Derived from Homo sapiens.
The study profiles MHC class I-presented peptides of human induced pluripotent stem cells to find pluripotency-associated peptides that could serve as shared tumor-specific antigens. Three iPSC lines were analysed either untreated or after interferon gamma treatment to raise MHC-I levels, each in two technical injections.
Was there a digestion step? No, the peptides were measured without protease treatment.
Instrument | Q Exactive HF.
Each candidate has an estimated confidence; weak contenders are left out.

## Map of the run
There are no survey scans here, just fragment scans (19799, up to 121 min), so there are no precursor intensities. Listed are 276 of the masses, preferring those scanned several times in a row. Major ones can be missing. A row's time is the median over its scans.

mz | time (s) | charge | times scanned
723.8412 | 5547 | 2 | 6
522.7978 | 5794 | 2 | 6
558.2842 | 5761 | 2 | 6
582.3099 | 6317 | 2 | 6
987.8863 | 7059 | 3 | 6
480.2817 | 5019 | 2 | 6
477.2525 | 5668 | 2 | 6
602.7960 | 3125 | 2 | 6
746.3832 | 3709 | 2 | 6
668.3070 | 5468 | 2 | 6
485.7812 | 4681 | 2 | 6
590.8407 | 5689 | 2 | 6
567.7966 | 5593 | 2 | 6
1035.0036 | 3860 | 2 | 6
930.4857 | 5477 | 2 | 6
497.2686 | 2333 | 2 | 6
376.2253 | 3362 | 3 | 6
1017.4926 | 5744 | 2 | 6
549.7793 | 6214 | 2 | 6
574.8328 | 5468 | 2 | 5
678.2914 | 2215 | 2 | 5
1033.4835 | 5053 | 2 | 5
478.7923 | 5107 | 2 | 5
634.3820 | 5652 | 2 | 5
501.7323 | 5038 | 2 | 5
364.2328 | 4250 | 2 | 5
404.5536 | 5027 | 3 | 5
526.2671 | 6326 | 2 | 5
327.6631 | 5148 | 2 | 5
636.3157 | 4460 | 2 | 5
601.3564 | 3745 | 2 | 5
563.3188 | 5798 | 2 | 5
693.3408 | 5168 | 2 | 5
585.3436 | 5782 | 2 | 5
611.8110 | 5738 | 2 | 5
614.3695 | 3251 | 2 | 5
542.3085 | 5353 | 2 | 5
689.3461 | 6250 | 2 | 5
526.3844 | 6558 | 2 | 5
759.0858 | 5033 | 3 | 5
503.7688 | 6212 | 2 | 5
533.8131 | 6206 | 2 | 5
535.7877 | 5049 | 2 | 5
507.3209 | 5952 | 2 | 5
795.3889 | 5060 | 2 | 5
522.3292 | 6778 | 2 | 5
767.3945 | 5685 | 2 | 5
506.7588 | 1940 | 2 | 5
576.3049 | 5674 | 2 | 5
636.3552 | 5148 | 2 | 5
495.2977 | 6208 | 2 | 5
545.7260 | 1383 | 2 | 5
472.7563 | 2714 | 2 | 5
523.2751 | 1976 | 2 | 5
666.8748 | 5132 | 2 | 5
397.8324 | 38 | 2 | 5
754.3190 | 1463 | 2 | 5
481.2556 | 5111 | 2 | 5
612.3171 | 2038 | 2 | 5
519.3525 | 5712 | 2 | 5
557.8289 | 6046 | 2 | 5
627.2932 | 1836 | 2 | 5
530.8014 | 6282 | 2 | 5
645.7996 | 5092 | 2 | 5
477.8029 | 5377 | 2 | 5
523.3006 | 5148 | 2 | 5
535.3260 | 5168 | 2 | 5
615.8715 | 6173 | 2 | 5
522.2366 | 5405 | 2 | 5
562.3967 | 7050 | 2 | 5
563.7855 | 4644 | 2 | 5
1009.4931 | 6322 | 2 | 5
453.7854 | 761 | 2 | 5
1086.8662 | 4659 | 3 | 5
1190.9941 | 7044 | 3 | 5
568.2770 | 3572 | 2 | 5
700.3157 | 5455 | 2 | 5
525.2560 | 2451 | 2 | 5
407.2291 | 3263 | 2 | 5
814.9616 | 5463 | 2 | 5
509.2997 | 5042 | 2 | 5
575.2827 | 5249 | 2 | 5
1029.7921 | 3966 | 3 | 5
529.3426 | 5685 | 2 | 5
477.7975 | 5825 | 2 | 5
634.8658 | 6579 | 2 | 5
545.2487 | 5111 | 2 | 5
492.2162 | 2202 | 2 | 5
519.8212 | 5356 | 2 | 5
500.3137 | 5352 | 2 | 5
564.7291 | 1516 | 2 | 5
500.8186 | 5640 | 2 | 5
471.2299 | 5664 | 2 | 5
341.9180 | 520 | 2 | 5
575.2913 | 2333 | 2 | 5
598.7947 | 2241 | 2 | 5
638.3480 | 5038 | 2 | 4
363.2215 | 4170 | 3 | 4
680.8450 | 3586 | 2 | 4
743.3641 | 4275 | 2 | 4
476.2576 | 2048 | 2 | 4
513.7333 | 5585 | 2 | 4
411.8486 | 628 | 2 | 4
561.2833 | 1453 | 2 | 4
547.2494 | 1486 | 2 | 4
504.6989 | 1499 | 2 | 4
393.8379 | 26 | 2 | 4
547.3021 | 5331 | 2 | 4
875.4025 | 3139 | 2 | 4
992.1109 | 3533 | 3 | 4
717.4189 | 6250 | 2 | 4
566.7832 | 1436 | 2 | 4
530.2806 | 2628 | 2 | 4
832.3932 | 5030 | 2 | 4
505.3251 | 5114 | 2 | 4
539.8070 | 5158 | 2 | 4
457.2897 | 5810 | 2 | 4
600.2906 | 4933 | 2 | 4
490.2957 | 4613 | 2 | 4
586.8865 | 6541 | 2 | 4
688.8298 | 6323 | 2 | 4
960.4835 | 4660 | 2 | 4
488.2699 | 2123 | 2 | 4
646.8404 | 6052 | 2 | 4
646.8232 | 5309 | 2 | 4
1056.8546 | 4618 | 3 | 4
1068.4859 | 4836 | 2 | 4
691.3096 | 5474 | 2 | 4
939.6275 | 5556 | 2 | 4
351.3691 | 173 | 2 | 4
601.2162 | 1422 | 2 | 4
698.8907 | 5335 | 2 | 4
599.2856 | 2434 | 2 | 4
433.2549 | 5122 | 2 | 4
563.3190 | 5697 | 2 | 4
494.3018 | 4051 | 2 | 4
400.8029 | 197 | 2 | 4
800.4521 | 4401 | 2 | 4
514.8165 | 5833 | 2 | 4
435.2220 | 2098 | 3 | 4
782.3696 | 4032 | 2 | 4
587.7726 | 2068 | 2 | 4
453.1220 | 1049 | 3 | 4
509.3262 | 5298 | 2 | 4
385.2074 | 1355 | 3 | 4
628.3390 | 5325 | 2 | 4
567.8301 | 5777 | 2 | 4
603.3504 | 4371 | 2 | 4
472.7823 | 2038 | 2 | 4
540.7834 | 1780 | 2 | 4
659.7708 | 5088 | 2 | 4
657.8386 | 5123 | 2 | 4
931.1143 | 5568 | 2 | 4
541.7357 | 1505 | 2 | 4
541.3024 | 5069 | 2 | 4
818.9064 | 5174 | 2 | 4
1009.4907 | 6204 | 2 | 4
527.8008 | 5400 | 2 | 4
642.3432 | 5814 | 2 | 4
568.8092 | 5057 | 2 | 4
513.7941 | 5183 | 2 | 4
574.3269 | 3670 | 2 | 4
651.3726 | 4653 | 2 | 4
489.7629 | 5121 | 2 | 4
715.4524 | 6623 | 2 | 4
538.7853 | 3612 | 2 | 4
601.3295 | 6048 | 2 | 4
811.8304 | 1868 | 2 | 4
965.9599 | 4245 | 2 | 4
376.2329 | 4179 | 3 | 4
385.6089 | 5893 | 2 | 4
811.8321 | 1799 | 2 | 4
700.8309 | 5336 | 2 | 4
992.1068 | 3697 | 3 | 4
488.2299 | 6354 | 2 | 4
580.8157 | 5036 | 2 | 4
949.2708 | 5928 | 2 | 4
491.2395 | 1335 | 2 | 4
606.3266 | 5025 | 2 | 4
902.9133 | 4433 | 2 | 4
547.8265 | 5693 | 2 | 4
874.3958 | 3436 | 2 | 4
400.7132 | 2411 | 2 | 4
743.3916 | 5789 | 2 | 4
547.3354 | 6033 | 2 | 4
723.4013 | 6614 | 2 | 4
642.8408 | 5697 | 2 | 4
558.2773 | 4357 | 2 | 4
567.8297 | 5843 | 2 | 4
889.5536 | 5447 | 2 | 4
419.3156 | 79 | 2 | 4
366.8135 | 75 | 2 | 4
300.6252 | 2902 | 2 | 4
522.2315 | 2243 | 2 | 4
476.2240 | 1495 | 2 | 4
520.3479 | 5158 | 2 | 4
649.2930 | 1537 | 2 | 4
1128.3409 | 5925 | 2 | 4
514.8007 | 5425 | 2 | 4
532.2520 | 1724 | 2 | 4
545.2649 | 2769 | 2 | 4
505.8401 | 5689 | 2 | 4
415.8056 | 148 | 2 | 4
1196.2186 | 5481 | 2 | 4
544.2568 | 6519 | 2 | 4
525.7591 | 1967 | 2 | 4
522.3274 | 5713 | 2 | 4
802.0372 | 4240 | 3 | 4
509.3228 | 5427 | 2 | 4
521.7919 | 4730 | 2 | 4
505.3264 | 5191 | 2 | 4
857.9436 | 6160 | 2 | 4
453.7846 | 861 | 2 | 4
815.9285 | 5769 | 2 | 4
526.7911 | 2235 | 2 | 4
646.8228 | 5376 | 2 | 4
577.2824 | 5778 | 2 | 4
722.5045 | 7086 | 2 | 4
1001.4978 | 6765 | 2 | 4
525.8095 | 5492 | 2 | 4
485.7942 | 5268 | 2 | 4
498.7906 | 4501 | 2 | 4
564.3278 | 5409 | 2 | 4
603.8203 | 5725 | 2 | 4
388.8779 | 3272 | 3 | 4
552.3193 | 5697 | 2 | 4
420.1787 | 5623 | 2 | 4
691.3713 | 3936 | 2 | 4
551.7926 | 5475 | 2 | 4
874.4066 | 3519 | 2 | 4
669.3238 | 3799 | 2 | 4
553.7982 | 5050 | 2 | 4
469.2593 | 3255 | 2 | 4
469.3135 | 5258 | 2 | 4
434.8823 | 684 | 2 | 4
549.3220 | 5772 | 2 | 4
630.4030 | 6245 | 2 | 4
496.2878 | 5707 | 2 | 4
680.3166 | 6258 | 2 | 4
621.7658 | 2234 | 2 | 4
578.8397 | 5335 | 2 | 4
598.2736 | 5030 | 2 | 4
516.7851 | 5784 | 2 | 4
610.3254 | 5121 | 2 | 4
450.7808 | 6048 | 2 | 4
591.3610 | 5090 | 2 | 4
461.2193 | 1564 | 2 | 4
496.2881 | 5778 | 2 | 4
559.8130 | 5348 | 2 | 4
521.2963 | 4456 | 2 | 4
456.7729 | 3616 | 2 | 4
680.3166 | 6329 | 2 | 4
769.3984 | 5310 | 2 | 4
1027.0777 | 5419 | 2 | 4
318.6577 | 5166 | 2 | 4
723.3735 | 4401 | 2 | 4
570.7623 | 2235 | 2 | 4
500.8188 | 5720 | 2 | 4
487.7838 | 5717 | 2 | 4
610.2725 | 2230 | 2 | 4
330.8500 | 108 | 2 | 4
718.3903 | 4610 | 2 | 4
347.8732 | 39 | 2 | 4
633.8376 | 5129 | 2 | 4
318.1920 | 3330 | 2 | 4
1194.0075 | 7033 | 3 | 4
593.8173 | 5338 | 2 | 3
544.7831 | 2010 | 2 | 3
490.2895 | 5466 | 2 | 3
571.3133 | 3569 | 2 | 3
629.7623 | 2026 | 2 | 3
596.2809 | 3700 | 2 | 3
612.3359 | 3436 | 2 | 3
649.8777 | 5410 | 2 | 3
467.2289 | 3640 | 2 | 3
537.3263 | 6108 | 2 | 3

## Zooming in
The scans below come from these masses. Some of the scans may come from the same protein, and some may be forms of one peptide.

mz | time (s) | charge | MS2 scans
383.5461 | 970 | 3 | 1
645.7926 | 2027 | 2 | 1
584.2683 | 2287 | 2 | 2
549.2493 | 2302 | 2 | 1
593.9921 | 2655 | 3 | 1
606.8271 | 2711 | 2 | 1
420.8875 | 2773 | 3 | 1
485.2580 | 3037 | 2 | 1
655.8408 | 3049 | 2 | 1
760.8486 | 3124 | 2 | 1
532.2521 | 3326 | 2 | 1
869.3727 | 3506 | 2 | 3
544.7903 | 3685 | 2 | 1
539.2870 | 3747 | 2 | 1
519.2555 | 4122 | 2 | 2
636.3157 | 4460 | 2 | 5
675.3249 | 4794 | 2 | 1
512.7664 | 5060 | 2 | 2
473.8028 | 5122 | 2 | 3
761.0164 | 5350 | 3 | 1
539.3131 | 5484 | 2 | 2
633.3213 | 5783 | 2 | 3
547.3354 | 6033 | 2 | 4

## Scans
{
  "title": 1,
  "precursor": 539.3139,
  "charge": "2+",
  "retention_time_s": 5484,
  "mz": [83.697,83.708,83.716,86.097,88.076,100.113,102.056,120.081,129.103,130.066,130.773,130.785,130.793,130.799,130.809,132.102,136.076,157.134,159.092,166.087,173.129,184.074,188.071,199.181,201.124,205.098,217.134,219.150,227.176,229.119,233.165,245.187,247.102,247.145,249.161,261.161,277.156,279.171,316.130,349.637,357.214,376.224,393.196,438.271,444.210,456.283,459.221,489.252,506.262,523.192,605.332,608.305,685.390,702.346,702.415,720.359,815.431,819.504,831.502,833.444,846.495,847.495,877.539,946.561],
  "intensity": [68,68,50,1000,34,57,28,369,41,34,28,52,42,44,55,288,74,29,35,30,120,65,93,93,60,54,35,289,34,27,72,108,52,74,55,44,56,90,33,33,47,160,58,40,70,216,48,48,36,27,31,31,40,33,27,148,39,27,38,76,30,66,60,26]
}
Top candidate: YLTQVDILL 0.95
From: Holliday junction recognition protein (HJURP, Q8NCD3)
Fragment matches:
86.097  imm L/I
132.102  y1
136.076  imm Y
227.176  y2-H2O
245.187  y2
249.161  a2
277.156  b2
444.210  internal TQVD
506.262  b4
605.332  b5
702.346  b6-H2O
720.359  b6
815.431  b7-H2O
833.444  b7

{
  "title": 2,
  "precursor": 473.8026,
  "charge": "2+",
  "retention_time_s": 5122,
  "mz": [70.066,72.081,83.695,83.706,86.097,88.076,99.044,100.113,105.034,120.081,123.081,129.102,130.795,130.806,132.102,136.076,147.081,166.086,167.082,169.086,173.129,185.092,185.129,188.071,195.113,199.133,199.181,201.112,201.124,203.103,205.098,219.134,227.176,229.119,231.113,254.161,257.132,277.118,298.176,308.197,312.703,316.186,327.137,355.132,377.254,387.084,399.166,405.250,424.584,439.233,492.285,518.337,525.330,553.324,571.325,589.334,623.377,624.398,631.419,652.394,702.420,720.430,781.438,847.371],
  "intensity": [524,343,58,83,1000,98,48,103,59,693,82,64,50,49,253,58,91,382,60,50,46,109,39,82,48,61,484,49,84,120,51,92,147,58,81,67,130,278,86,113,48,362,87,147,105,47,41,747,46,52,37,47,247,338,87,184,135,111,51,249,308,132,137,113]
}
Top candidate: LLPPPLPSL 0.99
From: Protein SERAC1 (SERAC1, Q96JX3)
Fragment matches:
70.066  imm P
86.097  imm L/I
132.102  y1
199.181  a2
201.124  y2-H2O
219.134  y2
227.176  b2
298.176  y3-H2O
308.197  internal LPP
316.186  y3
405.250  internal LPPP
492.285  internal PPLPS
518.337  b5
589.334  internal PPPLPS
623.377  y6
631.419  b6
702.420  y7-H2O
720.430  y7

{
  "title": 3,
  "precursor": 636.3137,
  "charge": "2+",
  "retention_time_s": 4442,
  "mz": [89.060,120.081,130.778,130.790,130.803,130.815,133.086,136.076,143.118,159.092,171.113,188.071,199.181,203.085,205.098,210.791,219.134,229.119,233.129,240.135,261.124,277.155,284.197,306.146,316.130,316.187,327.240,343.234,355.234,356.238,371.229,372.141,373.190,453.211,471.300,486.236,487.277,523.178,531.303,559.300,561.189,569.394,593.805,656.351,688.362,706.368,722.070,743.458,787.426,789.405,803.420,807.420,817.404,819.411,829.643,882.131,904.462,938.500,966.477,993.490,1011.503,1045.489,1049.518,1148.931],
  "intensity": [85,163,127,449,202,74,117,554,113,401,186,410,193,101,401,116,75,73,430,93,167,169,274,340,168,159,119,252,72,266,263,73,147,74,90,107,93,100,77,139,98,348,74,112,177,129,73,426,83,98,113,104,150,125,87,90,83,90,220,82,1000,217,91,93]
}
Top candidate: YPPPHQVFTW 0.99
From: Uracil-DNA glycosylase (UNG, P13051)
Fragment matches:
120.081  imm F
136.076  imm Y
159.092  imm W
205.098  y1
233.129  a2
261.124  b2
306.146  y2
453.211  y3
559.300  internal PPHQV
656.351  internal PPPHQV
706.368  internal PPHQVF
817.404  y6
819.411  b7
966.477  b8
993.490  y8-H2O
1011.503  y8
1049.518  b9-H2O

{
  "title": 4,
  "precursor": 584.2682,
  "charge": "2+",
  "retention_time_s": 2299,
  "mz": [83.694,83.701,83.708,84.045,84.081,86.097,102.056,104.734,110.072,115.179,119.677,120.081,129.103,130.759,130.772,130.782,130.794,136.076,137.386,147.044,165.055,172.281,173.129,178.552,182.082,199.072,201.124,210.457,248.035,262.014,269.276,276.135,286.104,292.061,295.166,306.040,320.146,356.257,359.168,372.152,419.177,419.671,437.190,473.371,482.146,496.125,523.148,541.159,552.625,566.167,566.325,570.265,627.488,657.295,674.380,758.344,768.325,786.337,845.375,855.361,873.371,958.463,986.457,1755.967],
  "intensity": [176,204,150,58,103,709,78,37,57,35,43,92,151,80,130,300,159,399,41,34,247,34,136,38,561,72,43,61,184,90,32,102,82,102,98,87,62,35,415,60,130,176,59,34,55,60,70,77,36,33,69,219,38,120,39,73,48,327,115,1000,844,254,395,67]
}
Top candidate: RSDPNSESLY 0.99
From: Selenocysteine insertion sequence-binding protein 2-like (SECISBP2L, Q93073)
Fragment matches:
84.045  imm E-H2O
86.097  imm L/I
102.056  imm E
136.076  imm Y
173.129  internal SL-CO
182.082  y1
201.124  internal SL
295.166  y2
320.146  b6-H2O 2+
359.168  b3
437.190  b8 2+
570.265  b5
657.295  b6
758.344  a7
768.325  b7-H2O
786.337  b7
845.375  a8
855.361  b8-H2O
873.371  b8
958.463  a9
986.457  b9

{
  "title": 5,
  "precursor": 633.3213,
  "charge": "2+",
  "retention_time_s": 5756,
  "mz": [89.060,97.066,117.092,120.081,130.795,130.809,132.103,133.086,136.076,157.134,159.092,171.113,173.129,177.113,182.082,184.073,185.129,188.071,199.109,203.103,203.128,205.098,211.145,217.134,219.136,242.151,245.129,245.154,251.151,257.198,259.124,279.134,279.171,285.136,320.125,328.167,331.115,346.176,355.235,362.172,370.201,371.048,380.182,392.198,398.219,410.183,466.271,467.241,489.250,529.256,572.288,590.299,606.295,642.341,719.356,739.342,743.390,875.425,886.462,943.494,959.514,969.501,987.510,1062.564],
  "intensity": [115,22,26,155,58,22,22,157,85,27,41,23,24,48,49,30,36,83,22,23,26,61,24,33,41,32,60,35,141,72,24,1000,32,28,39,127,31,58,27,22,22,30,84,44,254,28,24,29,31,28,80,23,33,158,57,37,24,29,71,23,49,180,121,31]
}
Top candidate: IHFPFPFTPY 0.99
From: Putative ATP-dependent DNA helicase DDX11-like protein 8 (DDX11L8, A8MPP1) (or a close relative)
Fragment matches:
120.081  imm F
136.076  imm Y
171.113  internal TP-CO
182.082  y1
199.109  internal TP
217.134  internal FP-CO
245.129  internal FP
251.151  b2
279.134  y2
285.136  internal HF
328.167  internal PFT-H2O
346.176  internal PFT
362.172  y3-H2O
370.201  b6 2+
380.182  y3
392.198  internal FPF
398.219  b3
489.250  internal FPFP
529.256  internal HFPF
590.299  internal PFPFT
606.295  y5-H2O
642.341  b5
886.462  b7
959.514  a8
969.501  b8-H2O
987.510  b8

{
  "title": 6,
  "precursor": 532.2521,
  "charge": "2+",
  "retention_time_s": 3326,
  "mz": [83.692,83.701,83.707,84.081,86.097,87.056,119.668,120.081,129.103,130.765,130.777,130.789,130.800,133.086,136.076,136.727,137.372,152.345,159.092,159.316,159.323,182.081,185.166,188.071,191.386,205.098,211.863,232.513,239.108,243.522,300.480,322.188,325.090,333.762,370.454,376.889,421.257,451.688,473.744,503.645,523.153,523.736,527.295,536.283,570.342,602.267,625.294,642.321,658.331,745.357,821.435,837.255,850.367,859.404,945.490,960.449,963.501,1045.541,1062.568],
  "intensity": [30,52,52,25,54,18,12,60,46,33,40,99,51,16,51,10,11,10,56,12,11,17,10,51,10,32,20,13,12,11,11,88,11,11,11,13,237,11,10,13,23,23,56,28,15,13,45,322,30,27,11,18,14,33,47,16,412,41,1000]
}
Top candidate: RPFGAESNW 0.90
From: 182 kDa tankyrase-1-binding protein (TNKS1BP1, Q9C0C2)
Fragment matches:
87.056  imm N
120.081  imm F
159.092  imm W
205.098  y1
523.736  parent-NH3 2+
658.331  b6
745.357  b7
859.404  b8
Further peaks fit a co-eluting peptide: RLAADDFRV [z=2] - y3 421.257, b5 527.295, y4 536.283, b6 642.321, b8 945.490

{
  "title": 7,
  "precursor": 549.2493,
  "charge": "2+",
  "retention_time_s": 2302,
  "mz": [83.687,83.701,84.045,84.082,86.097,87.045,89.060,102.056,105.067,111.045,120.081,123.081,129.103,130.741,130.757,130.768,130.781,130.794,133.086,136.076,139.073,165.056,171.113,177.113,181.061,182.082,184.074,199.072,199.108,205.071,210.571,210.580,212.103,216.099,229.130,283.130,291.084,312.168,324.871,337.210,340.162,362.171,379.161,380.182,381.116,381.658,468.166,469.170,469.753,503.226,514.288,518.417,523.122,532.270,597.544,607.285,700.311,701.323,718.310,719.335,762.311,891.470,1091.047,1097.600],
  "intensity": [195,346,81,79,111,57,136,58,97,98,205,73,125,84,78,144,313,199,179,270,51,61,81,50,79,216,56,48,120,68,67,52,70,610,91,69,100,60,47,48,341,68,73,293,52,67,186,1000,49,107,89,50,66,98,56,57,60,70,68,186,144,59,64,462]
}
Top candidate: SQYPGGQPTY 0.99
From: Annexin A7 (ANXA7, P20073)
Fragment matches:
84.045  imm Q-NH3
136.076  imm Y
182.082  y1
199.072  b2-NH3
212.103  internal PGG
216.099  b2
283.130  y2
340.162  internal PGGQ
362.171  y3-H2O
379.161  b3
380.182  y3
700.311  b7-H2O
701.323  y7-H2O
718.310  b7
719.335  y7

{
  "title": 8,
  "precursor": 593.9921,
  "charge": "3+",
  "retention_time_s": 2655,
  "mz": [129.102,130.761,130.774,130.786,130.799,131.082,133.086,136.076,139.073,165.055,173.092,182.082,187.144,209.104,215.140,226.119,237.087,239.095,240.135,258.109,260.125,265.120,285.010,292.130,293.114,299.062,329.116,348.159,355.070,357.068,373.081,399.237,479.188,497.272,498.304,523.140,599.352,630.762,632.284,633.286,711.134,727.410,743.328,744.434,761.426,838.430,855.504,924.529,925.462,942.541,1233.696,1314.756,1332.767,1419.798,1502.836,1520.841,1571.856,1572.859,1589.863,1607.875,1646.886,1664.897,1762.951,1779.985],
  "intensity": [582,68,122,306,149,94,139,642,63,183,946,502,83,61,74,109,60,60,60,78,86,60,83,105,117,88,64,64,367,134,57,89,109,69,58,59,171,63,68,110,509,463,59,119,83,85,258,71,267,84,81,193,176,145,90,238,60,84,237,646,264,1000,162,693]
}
Top candidate: (ac)-SIRVTQKSYKVSTSGP 0.99
From: Keratin, type II cytoskeletal 8 (KRT8, P05787) (or a close relative)
Fragment matches:
136.076  imm Y
173.092  y2
215.140  a2
260.125  y3
399.237  b3
498.304  b4
599.352  b5
727.410  b6
838.430  y8
855.504  b7
924.529  b8-H2O
925.462  y9
942.541  b8
1233.696  b10
1314.756  b11-H2O
1332.767  b11
1419.798  b12
1502.836  b13-H2O
1520.841  b13
1589.863  b14-H2O
1607.875  b14
1646.886  b15-H2O
1664.897  b15

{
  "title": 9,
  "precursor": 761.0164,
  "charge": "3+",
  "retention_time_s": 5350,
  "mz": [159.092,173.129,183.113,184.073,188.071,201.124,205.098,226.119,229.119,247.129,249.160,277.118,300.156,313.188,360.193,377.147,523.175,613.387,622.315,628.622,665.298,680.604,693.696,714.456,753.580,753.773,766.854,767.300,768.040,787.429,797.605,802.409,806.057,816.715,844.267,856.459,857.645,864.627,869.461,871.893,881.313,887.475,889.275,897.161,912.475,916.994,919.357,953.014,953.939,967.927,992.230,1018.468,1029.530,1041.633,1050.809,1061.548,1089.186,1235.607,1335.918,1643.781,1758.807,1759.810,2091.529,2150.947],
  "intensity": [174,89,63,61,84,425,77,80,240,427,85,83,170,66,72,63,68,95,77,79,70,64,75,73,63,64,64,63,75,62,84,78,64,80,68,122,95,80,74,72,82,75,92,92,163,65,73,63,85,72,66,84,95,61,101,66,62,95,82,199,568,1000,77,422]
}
Top candidate: DLAANEKAVHADFFNDFEDL 0.90
From: COP9 signalosome complex subunit 9 (COPS9, Q8WXC6)
Fragment matches:
201.124  a2
229.119  b2
247.129  y2
300.156  b3
377.147  internal FND
912.475  b9
1235.607  b12
1643.781  b15
1758.807  b16
1759.810  b16 M+1

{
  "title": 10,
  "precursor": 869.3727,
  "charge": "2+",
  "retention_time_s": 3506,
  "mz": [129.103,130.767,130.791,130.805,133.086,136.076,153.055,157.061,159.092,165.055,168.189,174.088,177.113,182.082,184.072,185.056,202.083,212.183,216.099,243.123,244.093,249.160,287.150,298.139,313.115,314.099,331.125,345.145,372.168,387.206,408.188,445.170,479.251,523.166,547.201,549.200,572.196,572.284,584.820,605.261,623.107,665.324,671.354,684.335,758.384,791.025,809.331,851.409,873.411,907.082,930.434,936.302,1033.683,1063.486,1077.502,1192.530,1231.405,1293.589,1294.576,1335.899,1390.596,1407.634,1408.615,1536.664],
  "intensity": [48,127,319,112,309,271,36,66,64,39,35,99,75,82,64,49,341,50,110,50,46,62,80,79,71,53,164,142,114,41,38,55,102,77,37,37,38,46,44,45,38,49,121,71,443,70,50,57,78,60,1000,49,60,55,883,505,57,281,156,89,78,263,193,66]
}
Top candidate: NSENTDFGDSGRLYY 0.99
From: Zinc finger protein 462 (ZNF462, Q96JM2)
Fragment matches:
136.076  imm Y
174.088  a2
182.082  y1
184.072  b2-H2O
185.056  b2-NH3
202.083  b2
216.099  internal NT
244.093  internal EN
313.115  b3-H2O
314.099  b3-NH3
331.125  b3
345.145  y2
445.170  b4
671.354  y5
758.384  y6
873.411  y7
930.434  y8
1077.502  y9
1192.530  y10
1293.589  y11
1390.596  y12-NH3
1407.634  y12
1536.664  y13

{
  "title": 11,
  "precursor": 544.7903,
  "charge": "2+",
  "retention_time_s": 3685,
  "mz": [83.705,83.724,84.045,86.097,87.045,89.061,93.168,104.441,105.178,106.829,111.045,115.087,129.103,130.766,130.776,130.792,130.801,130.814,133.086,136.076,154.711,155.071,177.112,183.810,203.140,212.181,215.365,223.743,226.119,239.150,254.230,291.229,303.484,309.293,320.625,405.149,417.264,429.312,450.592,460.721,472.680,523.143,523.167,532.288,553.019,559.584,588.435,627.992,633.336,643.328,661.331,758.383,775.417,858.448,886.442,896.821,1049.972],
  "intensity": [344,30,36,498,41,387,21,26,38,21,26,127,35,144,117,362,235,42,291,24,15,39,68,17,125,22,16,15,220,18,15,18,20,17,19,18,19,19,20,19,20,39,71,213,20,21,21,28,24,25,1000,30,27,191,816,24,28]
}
Top candidate: RLFDEPQLA 0.98
From: BTB/POZ domain-containing protein 2 (BTBD2, Q9BX70) (or a close relative)
Fragment matches:
84.045  imm E-H2O
86.097  imm L/I
203.140  y2
226.119  internal PQ
417.264  b3
532.288  b4
633.336  a5
661.331  b5
758.383  b6
858.448  a7
886.442  b7

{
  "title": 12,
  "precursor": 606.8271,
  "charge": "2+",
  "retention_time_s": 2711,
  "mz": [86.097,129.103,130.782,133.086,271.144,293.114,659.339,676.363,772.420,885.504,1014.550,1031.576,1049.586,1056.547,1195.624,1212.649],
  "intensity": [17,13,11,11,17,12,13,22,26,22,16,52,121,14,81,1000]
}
Top candidate: RHRPELIEY 0.90
From: Alpha-actinin-4 (ACTN4, O43707)
Fragment matches:
86.097  imm L/I
293.114  y2-H2O
659.339  b5-NH3
676.363  b5
772.420  b6-NH3
885.504  b7-NH3
1014.550  b8-NH3
1031.576  b8
1056.547  y8
1212.649  parent

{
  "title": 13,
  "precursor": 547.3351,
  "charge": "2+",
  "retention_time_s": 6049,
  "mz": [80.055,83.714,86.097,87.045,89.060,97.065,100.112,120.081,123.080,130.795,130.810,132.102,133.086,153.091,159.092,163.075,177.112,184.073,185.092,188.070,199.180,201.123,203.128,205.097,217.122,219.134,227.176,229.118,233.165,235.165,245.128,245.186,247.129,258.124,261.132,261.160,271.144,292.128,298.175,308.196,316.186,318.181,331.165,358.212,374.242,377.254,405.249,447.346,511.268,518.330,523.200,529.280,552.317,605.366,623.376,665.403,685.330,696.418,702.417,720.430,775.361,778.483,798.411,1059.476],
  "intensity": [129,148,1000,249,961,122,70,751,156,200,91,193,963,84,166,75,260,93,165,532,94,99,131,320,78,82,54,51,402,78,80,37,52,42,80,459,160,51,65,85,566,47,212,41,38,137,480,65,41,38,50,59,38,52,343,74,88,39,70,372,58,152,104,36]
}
Compared with scan 2, the neutral mass is about 147.07 Da heavier. The peaks in common include scan 2's y1, y2, y3, y6 and y7. Shifted by that mass: that scan's b2 to 374.242 (b3 here), b5 to 665.403 (b6 here), b6 to 778.483 (b7 here).
Top candidate: FLLPPPLPSL 0.99
From: Protein SERAC1 (SERAC1, Q96JX3)
Fragment matches:
86.097  imm L/I
120.081  imm F
132.102  y1
201.123  y2-H2O
219.134  y2
233.165  a2
261.160  b2
298.175  y3-H2O
308.196  internal LPP
316.186  y3
374.242  b3
405.249  internal LPPP
605.366  y6-H2O
623.376  y6
665.403  b6
702.417  y7-H2O
720.430  y7
778.483  b7

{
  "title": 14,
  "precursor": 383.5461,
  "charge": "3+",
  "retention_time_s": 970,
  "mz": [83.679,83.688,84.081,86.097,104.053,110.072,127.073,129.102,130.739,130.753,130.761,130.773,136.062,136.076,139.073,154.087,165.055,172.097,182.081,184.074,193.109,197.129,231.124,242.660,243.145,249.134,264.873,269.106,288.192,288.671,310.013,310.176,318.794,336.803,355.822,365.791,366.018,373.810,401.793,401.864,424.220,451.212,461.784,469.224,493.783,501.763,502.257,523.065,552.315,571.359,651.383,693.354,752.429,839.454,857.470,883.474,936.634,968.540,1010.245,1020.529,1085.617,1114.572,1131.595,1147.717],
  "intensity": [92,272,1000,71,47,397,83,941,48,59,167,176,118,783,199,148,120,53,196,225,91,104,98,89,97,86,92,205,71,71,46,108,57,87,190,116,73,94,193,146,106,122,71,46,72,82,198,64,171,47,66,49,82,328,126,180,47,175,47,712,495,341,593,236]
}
Top candidate: KHMTVKNKY 0.99
From: G2/mitotic-specific cyclin-B1 (CCNB1, P14635)
Fragment matches:
84.081  imm K-NH3
104.053  imm M
110.072  imm H
136.076  imm Y
182.081  y1
249.134  b2-NH3
310.176  y2
424.220  y3
469.224  internal HMTV
501.763  y8-H2O 2+
502.257  y8-NH3 2+
552.315  y4
651.383  y5
752.429  y6
839.454  b7
883.474  y7
1020.529  y8

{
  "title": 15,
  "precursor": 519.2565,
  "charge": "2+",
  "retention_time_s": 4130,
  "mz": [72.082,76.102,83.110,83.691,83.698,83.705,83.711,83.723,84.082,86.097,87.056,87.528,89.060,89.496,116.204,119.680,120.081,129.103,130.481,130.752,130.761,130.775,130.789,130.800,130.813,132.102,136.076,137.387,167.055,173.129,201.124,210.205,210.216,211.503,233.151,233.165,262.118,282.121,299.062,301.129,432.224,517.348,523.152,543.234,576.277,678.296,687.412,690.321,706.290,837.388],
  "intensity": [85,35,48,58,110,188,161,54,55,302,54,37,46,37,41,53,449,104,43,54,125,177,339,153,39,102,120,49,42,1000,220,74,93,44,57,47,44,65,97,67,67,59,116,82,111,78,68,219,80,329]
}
Top candidate: SLFNGSHYL 0.99
From: PMS1 protein homolog 1 (PMS1, P54277)
Fragment matches:
86.097  imm L/I
87.056  imm N
120.081  imm F
132.102  y1
136.076  imm Y
173.129  a2
201.124  b2
262.118  internal FN
282.121  internal GSH
301.129  internal HY
432.224  y3
576.277  y5
690.321  y6
837.388  y7

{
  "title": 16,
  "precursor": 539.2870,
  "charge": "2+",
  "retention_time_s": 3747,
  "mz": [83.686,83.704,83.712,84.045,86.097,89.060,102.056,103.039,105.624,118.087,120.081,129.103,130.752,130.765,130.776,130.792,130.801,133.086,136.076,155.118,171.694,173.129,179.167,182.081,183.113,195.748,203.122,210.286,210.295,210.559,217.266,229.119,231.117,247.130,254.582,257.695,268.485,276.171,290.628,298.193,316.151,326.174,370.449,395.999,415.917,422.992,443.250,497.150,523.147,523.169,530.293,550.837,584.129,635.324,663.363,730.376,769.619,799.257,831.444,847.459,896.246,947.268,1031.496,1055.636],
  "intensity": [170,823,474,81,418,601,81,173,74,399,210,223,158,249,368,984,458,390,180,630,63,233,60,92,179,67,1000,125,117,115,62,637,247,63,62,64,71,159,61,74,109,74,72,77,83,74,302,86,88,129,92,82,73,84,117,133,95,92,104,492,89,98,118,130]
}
Top candidate: VMFKEPVEV 0.75
From: BTB/POZ domain-containing protein 2 (BTBD2, Q9BX70), if the peptide is right
Fragment matches:
84.045  imm E-H2O
102.056  imm E
118.087  y1
120.081  imm F
203.122  a2
229.119  y2-H2O
231.117  b2
247.130  y2
326.174  internal EPV
443.250  y4
635.324  b5
831.444  b7
847.459  y7

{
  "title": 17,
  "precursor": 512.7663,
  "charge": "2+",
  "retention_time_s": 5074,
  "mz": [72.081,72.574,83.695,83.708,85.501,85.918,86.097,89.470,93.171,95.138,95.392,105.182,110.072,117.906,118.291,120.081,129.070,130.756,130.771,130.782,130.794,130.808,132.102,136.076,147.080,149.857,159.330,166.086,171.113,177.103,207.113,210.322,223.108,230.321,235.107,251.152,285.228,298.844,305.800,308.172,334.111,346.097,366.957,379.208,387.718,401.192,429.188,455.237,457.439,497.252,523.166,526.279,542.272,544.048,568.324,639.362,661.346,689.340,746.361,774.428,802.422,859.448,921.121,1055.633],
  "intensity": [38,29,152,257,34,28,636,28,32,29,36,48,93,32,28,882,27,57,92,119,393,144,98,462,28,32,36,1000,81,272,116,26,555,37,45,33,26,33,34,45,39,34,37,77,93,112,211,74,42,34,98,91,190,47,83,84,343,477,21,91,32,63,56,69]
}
Top candidate: YAGHIFLGF 0.99
From: DDB1- and CUL4-associated factor 15 (DCAF15, Q66K64)
Fragment matches:
86.097  imm L/I
110.072  imm H
120.081  imm F
136.076  imm Y
166.086  y1
171.113  internal LG
207.113  a2
223.108  y2
235.107  b2
251.152  internal HI
308.172  internal GHI
379.208  internal AGHI
401.192  a4
429.188  b4
455.237  internal GHIF
542.272  b5
661.346  a6
689.340  b6
774.428  a7
802.422  b7
859.448  b8

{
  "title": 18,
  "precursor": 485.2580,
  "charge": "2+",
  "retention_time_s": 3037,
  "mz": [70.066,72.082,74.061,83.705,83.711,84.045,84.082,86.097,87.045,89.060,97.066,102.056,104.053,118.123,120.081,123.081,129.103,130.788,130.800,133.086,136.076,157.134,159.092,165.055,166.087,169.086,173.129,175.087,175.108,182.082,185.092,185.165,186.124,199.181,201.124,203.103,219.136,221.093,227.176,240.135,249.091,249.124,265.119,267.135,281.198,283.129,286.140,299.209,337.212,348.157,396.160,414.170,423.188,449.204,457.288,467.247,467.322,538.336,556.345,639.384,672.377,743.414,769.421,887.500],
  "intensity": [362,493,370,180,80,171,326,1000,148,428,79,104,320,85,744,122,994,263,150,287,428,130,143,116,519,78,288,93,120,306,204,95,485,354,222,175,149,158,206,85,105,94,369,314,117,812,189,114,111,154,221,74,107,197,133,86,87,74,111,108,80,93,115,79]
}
Top candidate: GKIGTVM(ox)TF 0.99
From: D-dopachrome decarboxylase (DDT, P30046)
Fragment matches:
72.082  imm V
74.061  imm T
84.082  imm K-NH3
86.097  imm L/I
104.053  imm M
120.081  imm F
166.087  y1
186.124  b2
249.124  y2-H2O
267.135  y2
281.198  b3-H2O
299.209  b3
348.157  internal TVM(ox)
396.160  y3-H2O
414.170  y3
449.204  internal TVM(ox)T
538.336  b6-H2O
556.345  b6
639.384  b7-CH4SO

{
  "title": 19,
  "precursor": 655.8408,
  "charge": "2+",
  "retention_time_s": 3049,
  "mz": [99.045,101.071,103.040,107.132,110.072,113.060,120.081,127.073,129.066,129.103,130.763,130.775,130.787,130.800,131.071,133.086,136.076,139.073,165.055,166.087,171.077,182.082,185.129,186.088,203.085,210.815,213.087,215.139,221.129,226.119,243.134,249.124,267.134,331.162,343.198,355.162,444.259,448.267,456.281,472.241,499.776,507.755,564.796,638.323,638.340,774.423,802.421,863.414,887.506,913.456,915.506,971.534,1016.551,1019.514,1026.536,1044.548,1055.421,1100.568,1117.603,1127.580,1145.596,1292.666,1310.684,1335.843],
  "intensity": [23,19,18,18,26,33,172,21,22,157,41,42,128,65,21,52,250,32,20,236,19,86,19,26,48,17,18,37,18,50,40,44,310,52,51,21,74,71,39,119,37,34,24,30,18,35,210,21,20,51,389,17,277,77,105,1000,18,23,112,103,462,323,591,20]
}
Top candidate: YKRPQELETF 0.99
From: Zinc finger CCCH domain-containing protein 7B (ZC3H7B, Q9UGR2)
Fragment matches:
101.071  imm Q
120.081  imm F
136.076  imm Y
166.087  y1
215.139  internal EL-CO
226.119  internal PQ
243.134  internal EL
249.124  y2-H2O
267.134  y2
355.162  internal PQE
448.267  b3
774.423  a6
802.421  b6
863.414  y7
887.506  a7
915.506  b7
1016.551  a8
1019.514  y8
1026.536  b8-H2O
1044.548  b8
1117.603  a9
1127.580  b9-H2O
1145.596  b9

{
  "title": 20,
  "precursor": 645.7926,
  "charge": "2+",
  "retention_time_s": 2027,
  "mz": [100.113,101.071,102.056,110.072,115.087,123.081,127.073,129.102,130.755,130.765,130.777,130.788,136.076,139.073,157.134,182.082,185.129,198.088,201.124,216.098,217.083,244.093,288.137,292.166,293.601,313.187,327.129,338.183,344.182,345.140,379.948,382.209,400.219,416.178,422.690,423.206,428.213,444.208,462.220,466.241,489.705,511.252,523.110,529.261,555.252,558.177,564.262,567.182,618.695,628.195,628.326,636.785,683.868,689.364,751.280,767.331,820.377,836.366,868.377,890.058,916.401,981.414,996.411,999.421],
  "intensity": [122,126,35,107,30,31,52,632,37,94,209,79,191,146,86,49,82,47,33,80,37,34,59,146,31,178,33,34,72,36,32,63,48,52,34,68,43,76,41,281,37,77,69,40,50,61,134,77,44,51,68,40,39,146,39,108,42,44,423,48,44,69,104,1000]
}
Top candidate: YKMTADDQRY 0.99
From: PMS1 protein homolog 1 (PMS1, P54277)
Fragment matches:
101.071  imm Q
136.076  imm Y
182.082  y1
292.166  b2
338.183  y2
423.206  b3
466.241  y3
555.252  b9 2+
564.262  y9 2+
636.785  parent-H2O 2+
767.331  y6
868.377  y7
981.414  y8-H2O
999.421  y8

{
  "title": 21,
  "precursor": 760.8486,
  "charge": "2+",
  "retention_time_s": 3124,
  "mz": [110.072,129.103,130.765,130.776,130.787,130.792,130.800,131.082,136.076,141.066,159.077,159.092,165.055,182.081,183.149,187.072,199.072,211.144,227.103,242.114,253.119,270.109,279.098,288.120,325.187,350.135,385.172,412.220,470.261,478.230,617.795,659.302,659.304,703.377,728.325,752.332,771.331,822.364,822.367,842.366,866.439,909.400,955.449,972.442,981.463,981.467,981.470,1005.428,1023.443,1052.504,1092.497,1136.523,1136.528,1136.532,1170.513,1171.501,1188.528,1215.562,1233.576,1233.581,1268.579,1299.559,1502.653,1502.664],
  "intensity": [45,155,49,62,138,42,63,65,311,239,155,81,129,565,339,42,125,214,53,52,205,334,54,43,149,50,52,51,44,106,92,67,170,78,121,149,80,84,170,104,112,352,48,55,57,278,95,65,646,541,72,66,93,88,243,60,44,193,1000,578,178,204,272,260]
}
Top candidate: ASEPLNSYKYDAY 0.99
From: NEDD4-binding protein 2 (N4BP2, Q86UW6)
Fragment matches:
131.082  a2
136.076  imm Y
141.066  b2-H2O
159.077  b2
182.081  y1
183.149  internal PL-CO
187.072  internal DA
211.144  internal PL
227.103  internal EP
253.119  y2
270.109  b3-H2O
279.098  internal YD
288.120  b3
325.187  internal PLN
350.135  y3-H2O
385.172  b4
412.220  internal PLNS
478.230  internal LNSY
659.304  y5
703.377  internal PLNSYK
752.332  parent-NH3 2+
822.367  y6
909.400  y7
1005.428  y8-H2O
1023.443  y8
1136.528  y9
1215.562  y10-H2O
1233.581  y10
1268.579  b11

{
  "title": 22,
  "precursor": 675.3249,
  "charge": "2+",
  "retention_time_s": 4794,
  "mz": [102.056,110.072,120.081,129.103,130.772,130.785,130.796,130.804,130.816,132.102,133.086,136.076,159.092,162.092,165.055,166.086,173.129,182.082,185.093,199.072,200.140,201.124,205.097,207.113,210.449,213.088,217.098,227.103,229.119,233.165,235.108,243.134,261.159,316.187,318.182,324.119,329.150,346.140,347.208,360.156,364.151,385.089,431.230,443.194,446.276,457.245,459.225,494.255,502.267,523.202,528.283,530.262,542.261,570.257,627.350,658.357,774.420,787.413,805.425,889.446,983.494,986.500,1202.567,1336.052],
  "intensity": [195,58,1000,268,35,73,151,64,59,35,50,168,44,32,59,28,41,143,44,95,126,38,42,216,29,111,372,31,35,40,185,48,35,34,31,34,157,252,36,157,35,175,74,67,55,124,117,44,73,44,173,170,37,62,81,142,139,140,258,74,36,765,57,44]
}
Top candidate: FSEPDFVAKFY 0.99
From: Uncharacterized protein C14orf119 (C14orf119, Q9NWQ9)
Fragment matches:
102.056  imm E
120.081  imm F
136.076  imm Y
182.082  y1
185.093  internal PD-CO
200.140  internal AK
207.113  a2
213.088  internal PD
217.098  b2-H2O
227.103  internal EP
235.108  b2
318.182  internal FVA
329.150  y2
346.140  b3-H2O
347.208  internal AKF
360.156  internal PDF
364.151  b3
443.194  b4-H2O
446.276  internal FVAK
457.245  y3
459.225  internal PDFV
528.283  y4
530.262  internal PDFVA
627.350  y5
658.357  internal PDFVAK
774.420  y6
889.446  y7
986.500  y8
1202.567  y10

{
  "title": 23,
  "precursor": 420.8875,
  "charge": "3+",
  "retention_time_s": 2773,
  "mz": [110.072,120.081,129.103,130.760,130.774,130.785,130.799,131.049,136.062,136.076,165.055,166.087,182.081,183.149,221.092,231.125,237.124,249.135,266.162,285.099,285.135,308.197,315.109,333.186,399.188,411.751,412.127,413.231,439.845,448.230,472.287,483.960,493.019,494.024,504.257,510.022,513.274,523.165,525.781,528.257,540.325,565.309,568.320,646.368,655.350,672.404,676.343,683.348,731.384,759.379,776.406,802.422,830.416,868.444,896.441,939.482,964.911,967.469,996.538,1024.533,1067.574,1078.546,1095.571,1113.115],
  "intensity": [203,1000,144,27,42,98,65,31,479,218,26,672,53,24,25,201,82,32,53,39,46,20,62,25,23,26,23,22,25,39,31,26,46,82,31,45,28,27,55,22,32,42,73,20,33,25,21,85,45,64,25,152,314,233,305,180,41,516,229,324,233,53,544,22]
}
Top candidate: KHFDSPRGVAF 0.99
From: E3 ubiquitin-protein ligase TRIM71 (TRIM71, Q2Q1W2)
Fragment matches:
110.072  imm H
120.081  imm F
166.087  y1
237.124  y2
249.135  b2-NH3
266.162  b2
285.135  internal HF
413.231  b3
504.257  b9-NH3 2+
528.257  b4
646.368  y6
830.416  y8-H2O
868.444  b7
996.538  a9
1024.533  b9
1067.574  a10
1078.546  b10-NH3
1095.571  b10

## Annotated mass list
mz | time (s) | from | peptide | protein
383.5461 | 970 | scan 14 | KHMTVKNKY | CCNB1
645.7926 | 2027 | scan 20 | YKMTADDQRY | PMS1
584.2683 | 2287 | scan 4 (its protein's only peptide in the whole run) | RSDPNSESLY | SECISBP2L (rests on one peptide)
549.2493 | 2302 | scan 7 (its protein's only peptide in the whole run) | SQYPGGQPTY | ANXA7 (rests on one peptide)
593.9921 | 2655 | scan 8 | (ac)-SIRVTQKSYKVSTSGP | KRT8 (or a close relative)
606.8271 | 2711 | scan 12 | RHRPELIEY | ACTN4
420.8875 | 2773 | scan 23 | KHFDSPRGVAF | TRIM71
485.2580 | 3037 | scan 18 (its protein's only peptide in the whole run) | GKIGTVM(ox)TF | DDT (rests on one peptide)
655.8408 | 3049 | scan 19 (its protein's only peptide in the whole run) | YKRPQELETF | ZC3H7B (rests on one peptide)
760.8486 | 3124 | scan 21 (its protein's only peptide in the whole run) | ASEPLNSYKYDAY | N4BP2 (rests on one peptide)
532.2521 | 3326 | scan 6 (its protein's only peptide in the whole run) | RPFGAESNW | TNKS1BP1 (rests on one peptide)
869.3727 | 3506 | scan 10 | NSENTDFGDSGRLYY | ZNF462
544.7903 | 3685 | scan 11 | RLFDEPQLA | BTBD2 (or a close relative)
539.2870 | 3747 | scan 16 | VMFKEPVEV (uncertain) | BTBD2, if the peptide is right
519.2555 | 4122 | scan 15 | SLFNGSHYL | PMS1
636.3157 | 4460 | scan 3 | YPPPHQVFTW | UNG
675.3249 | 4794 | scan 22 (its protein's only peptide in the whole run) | FSEPDFVAKFY | C14orf119 (rests on one peptide)
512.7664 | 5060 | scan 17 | YAGHIFLGF | DCAF15
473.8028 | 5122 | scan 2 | LLPPPLPSL | SERAC1
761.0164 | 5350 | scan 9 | DLAANEKAVHADFFNDFEDL | COPS9
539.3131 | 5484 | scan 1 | YLTQVDILL | HJURP
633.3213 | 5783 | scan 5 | IHFPFPFTPY | DDX11L8 (or a close relative)
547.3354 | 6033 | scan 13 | FLLPPPLPSL | SERAC1

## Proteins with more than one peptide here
- Scans 2 and 13: 2 peptides of Protein SERAC1 (SERAC1, Q96JX3). These scans cover residues 192-201 of its 654 residues.
- Scans 15 and 20: 2 peptides of PMS1 protein homolog 1 (PMS1, P54277). These scans cover residues 781-789 and 793-802 of its 932 residues.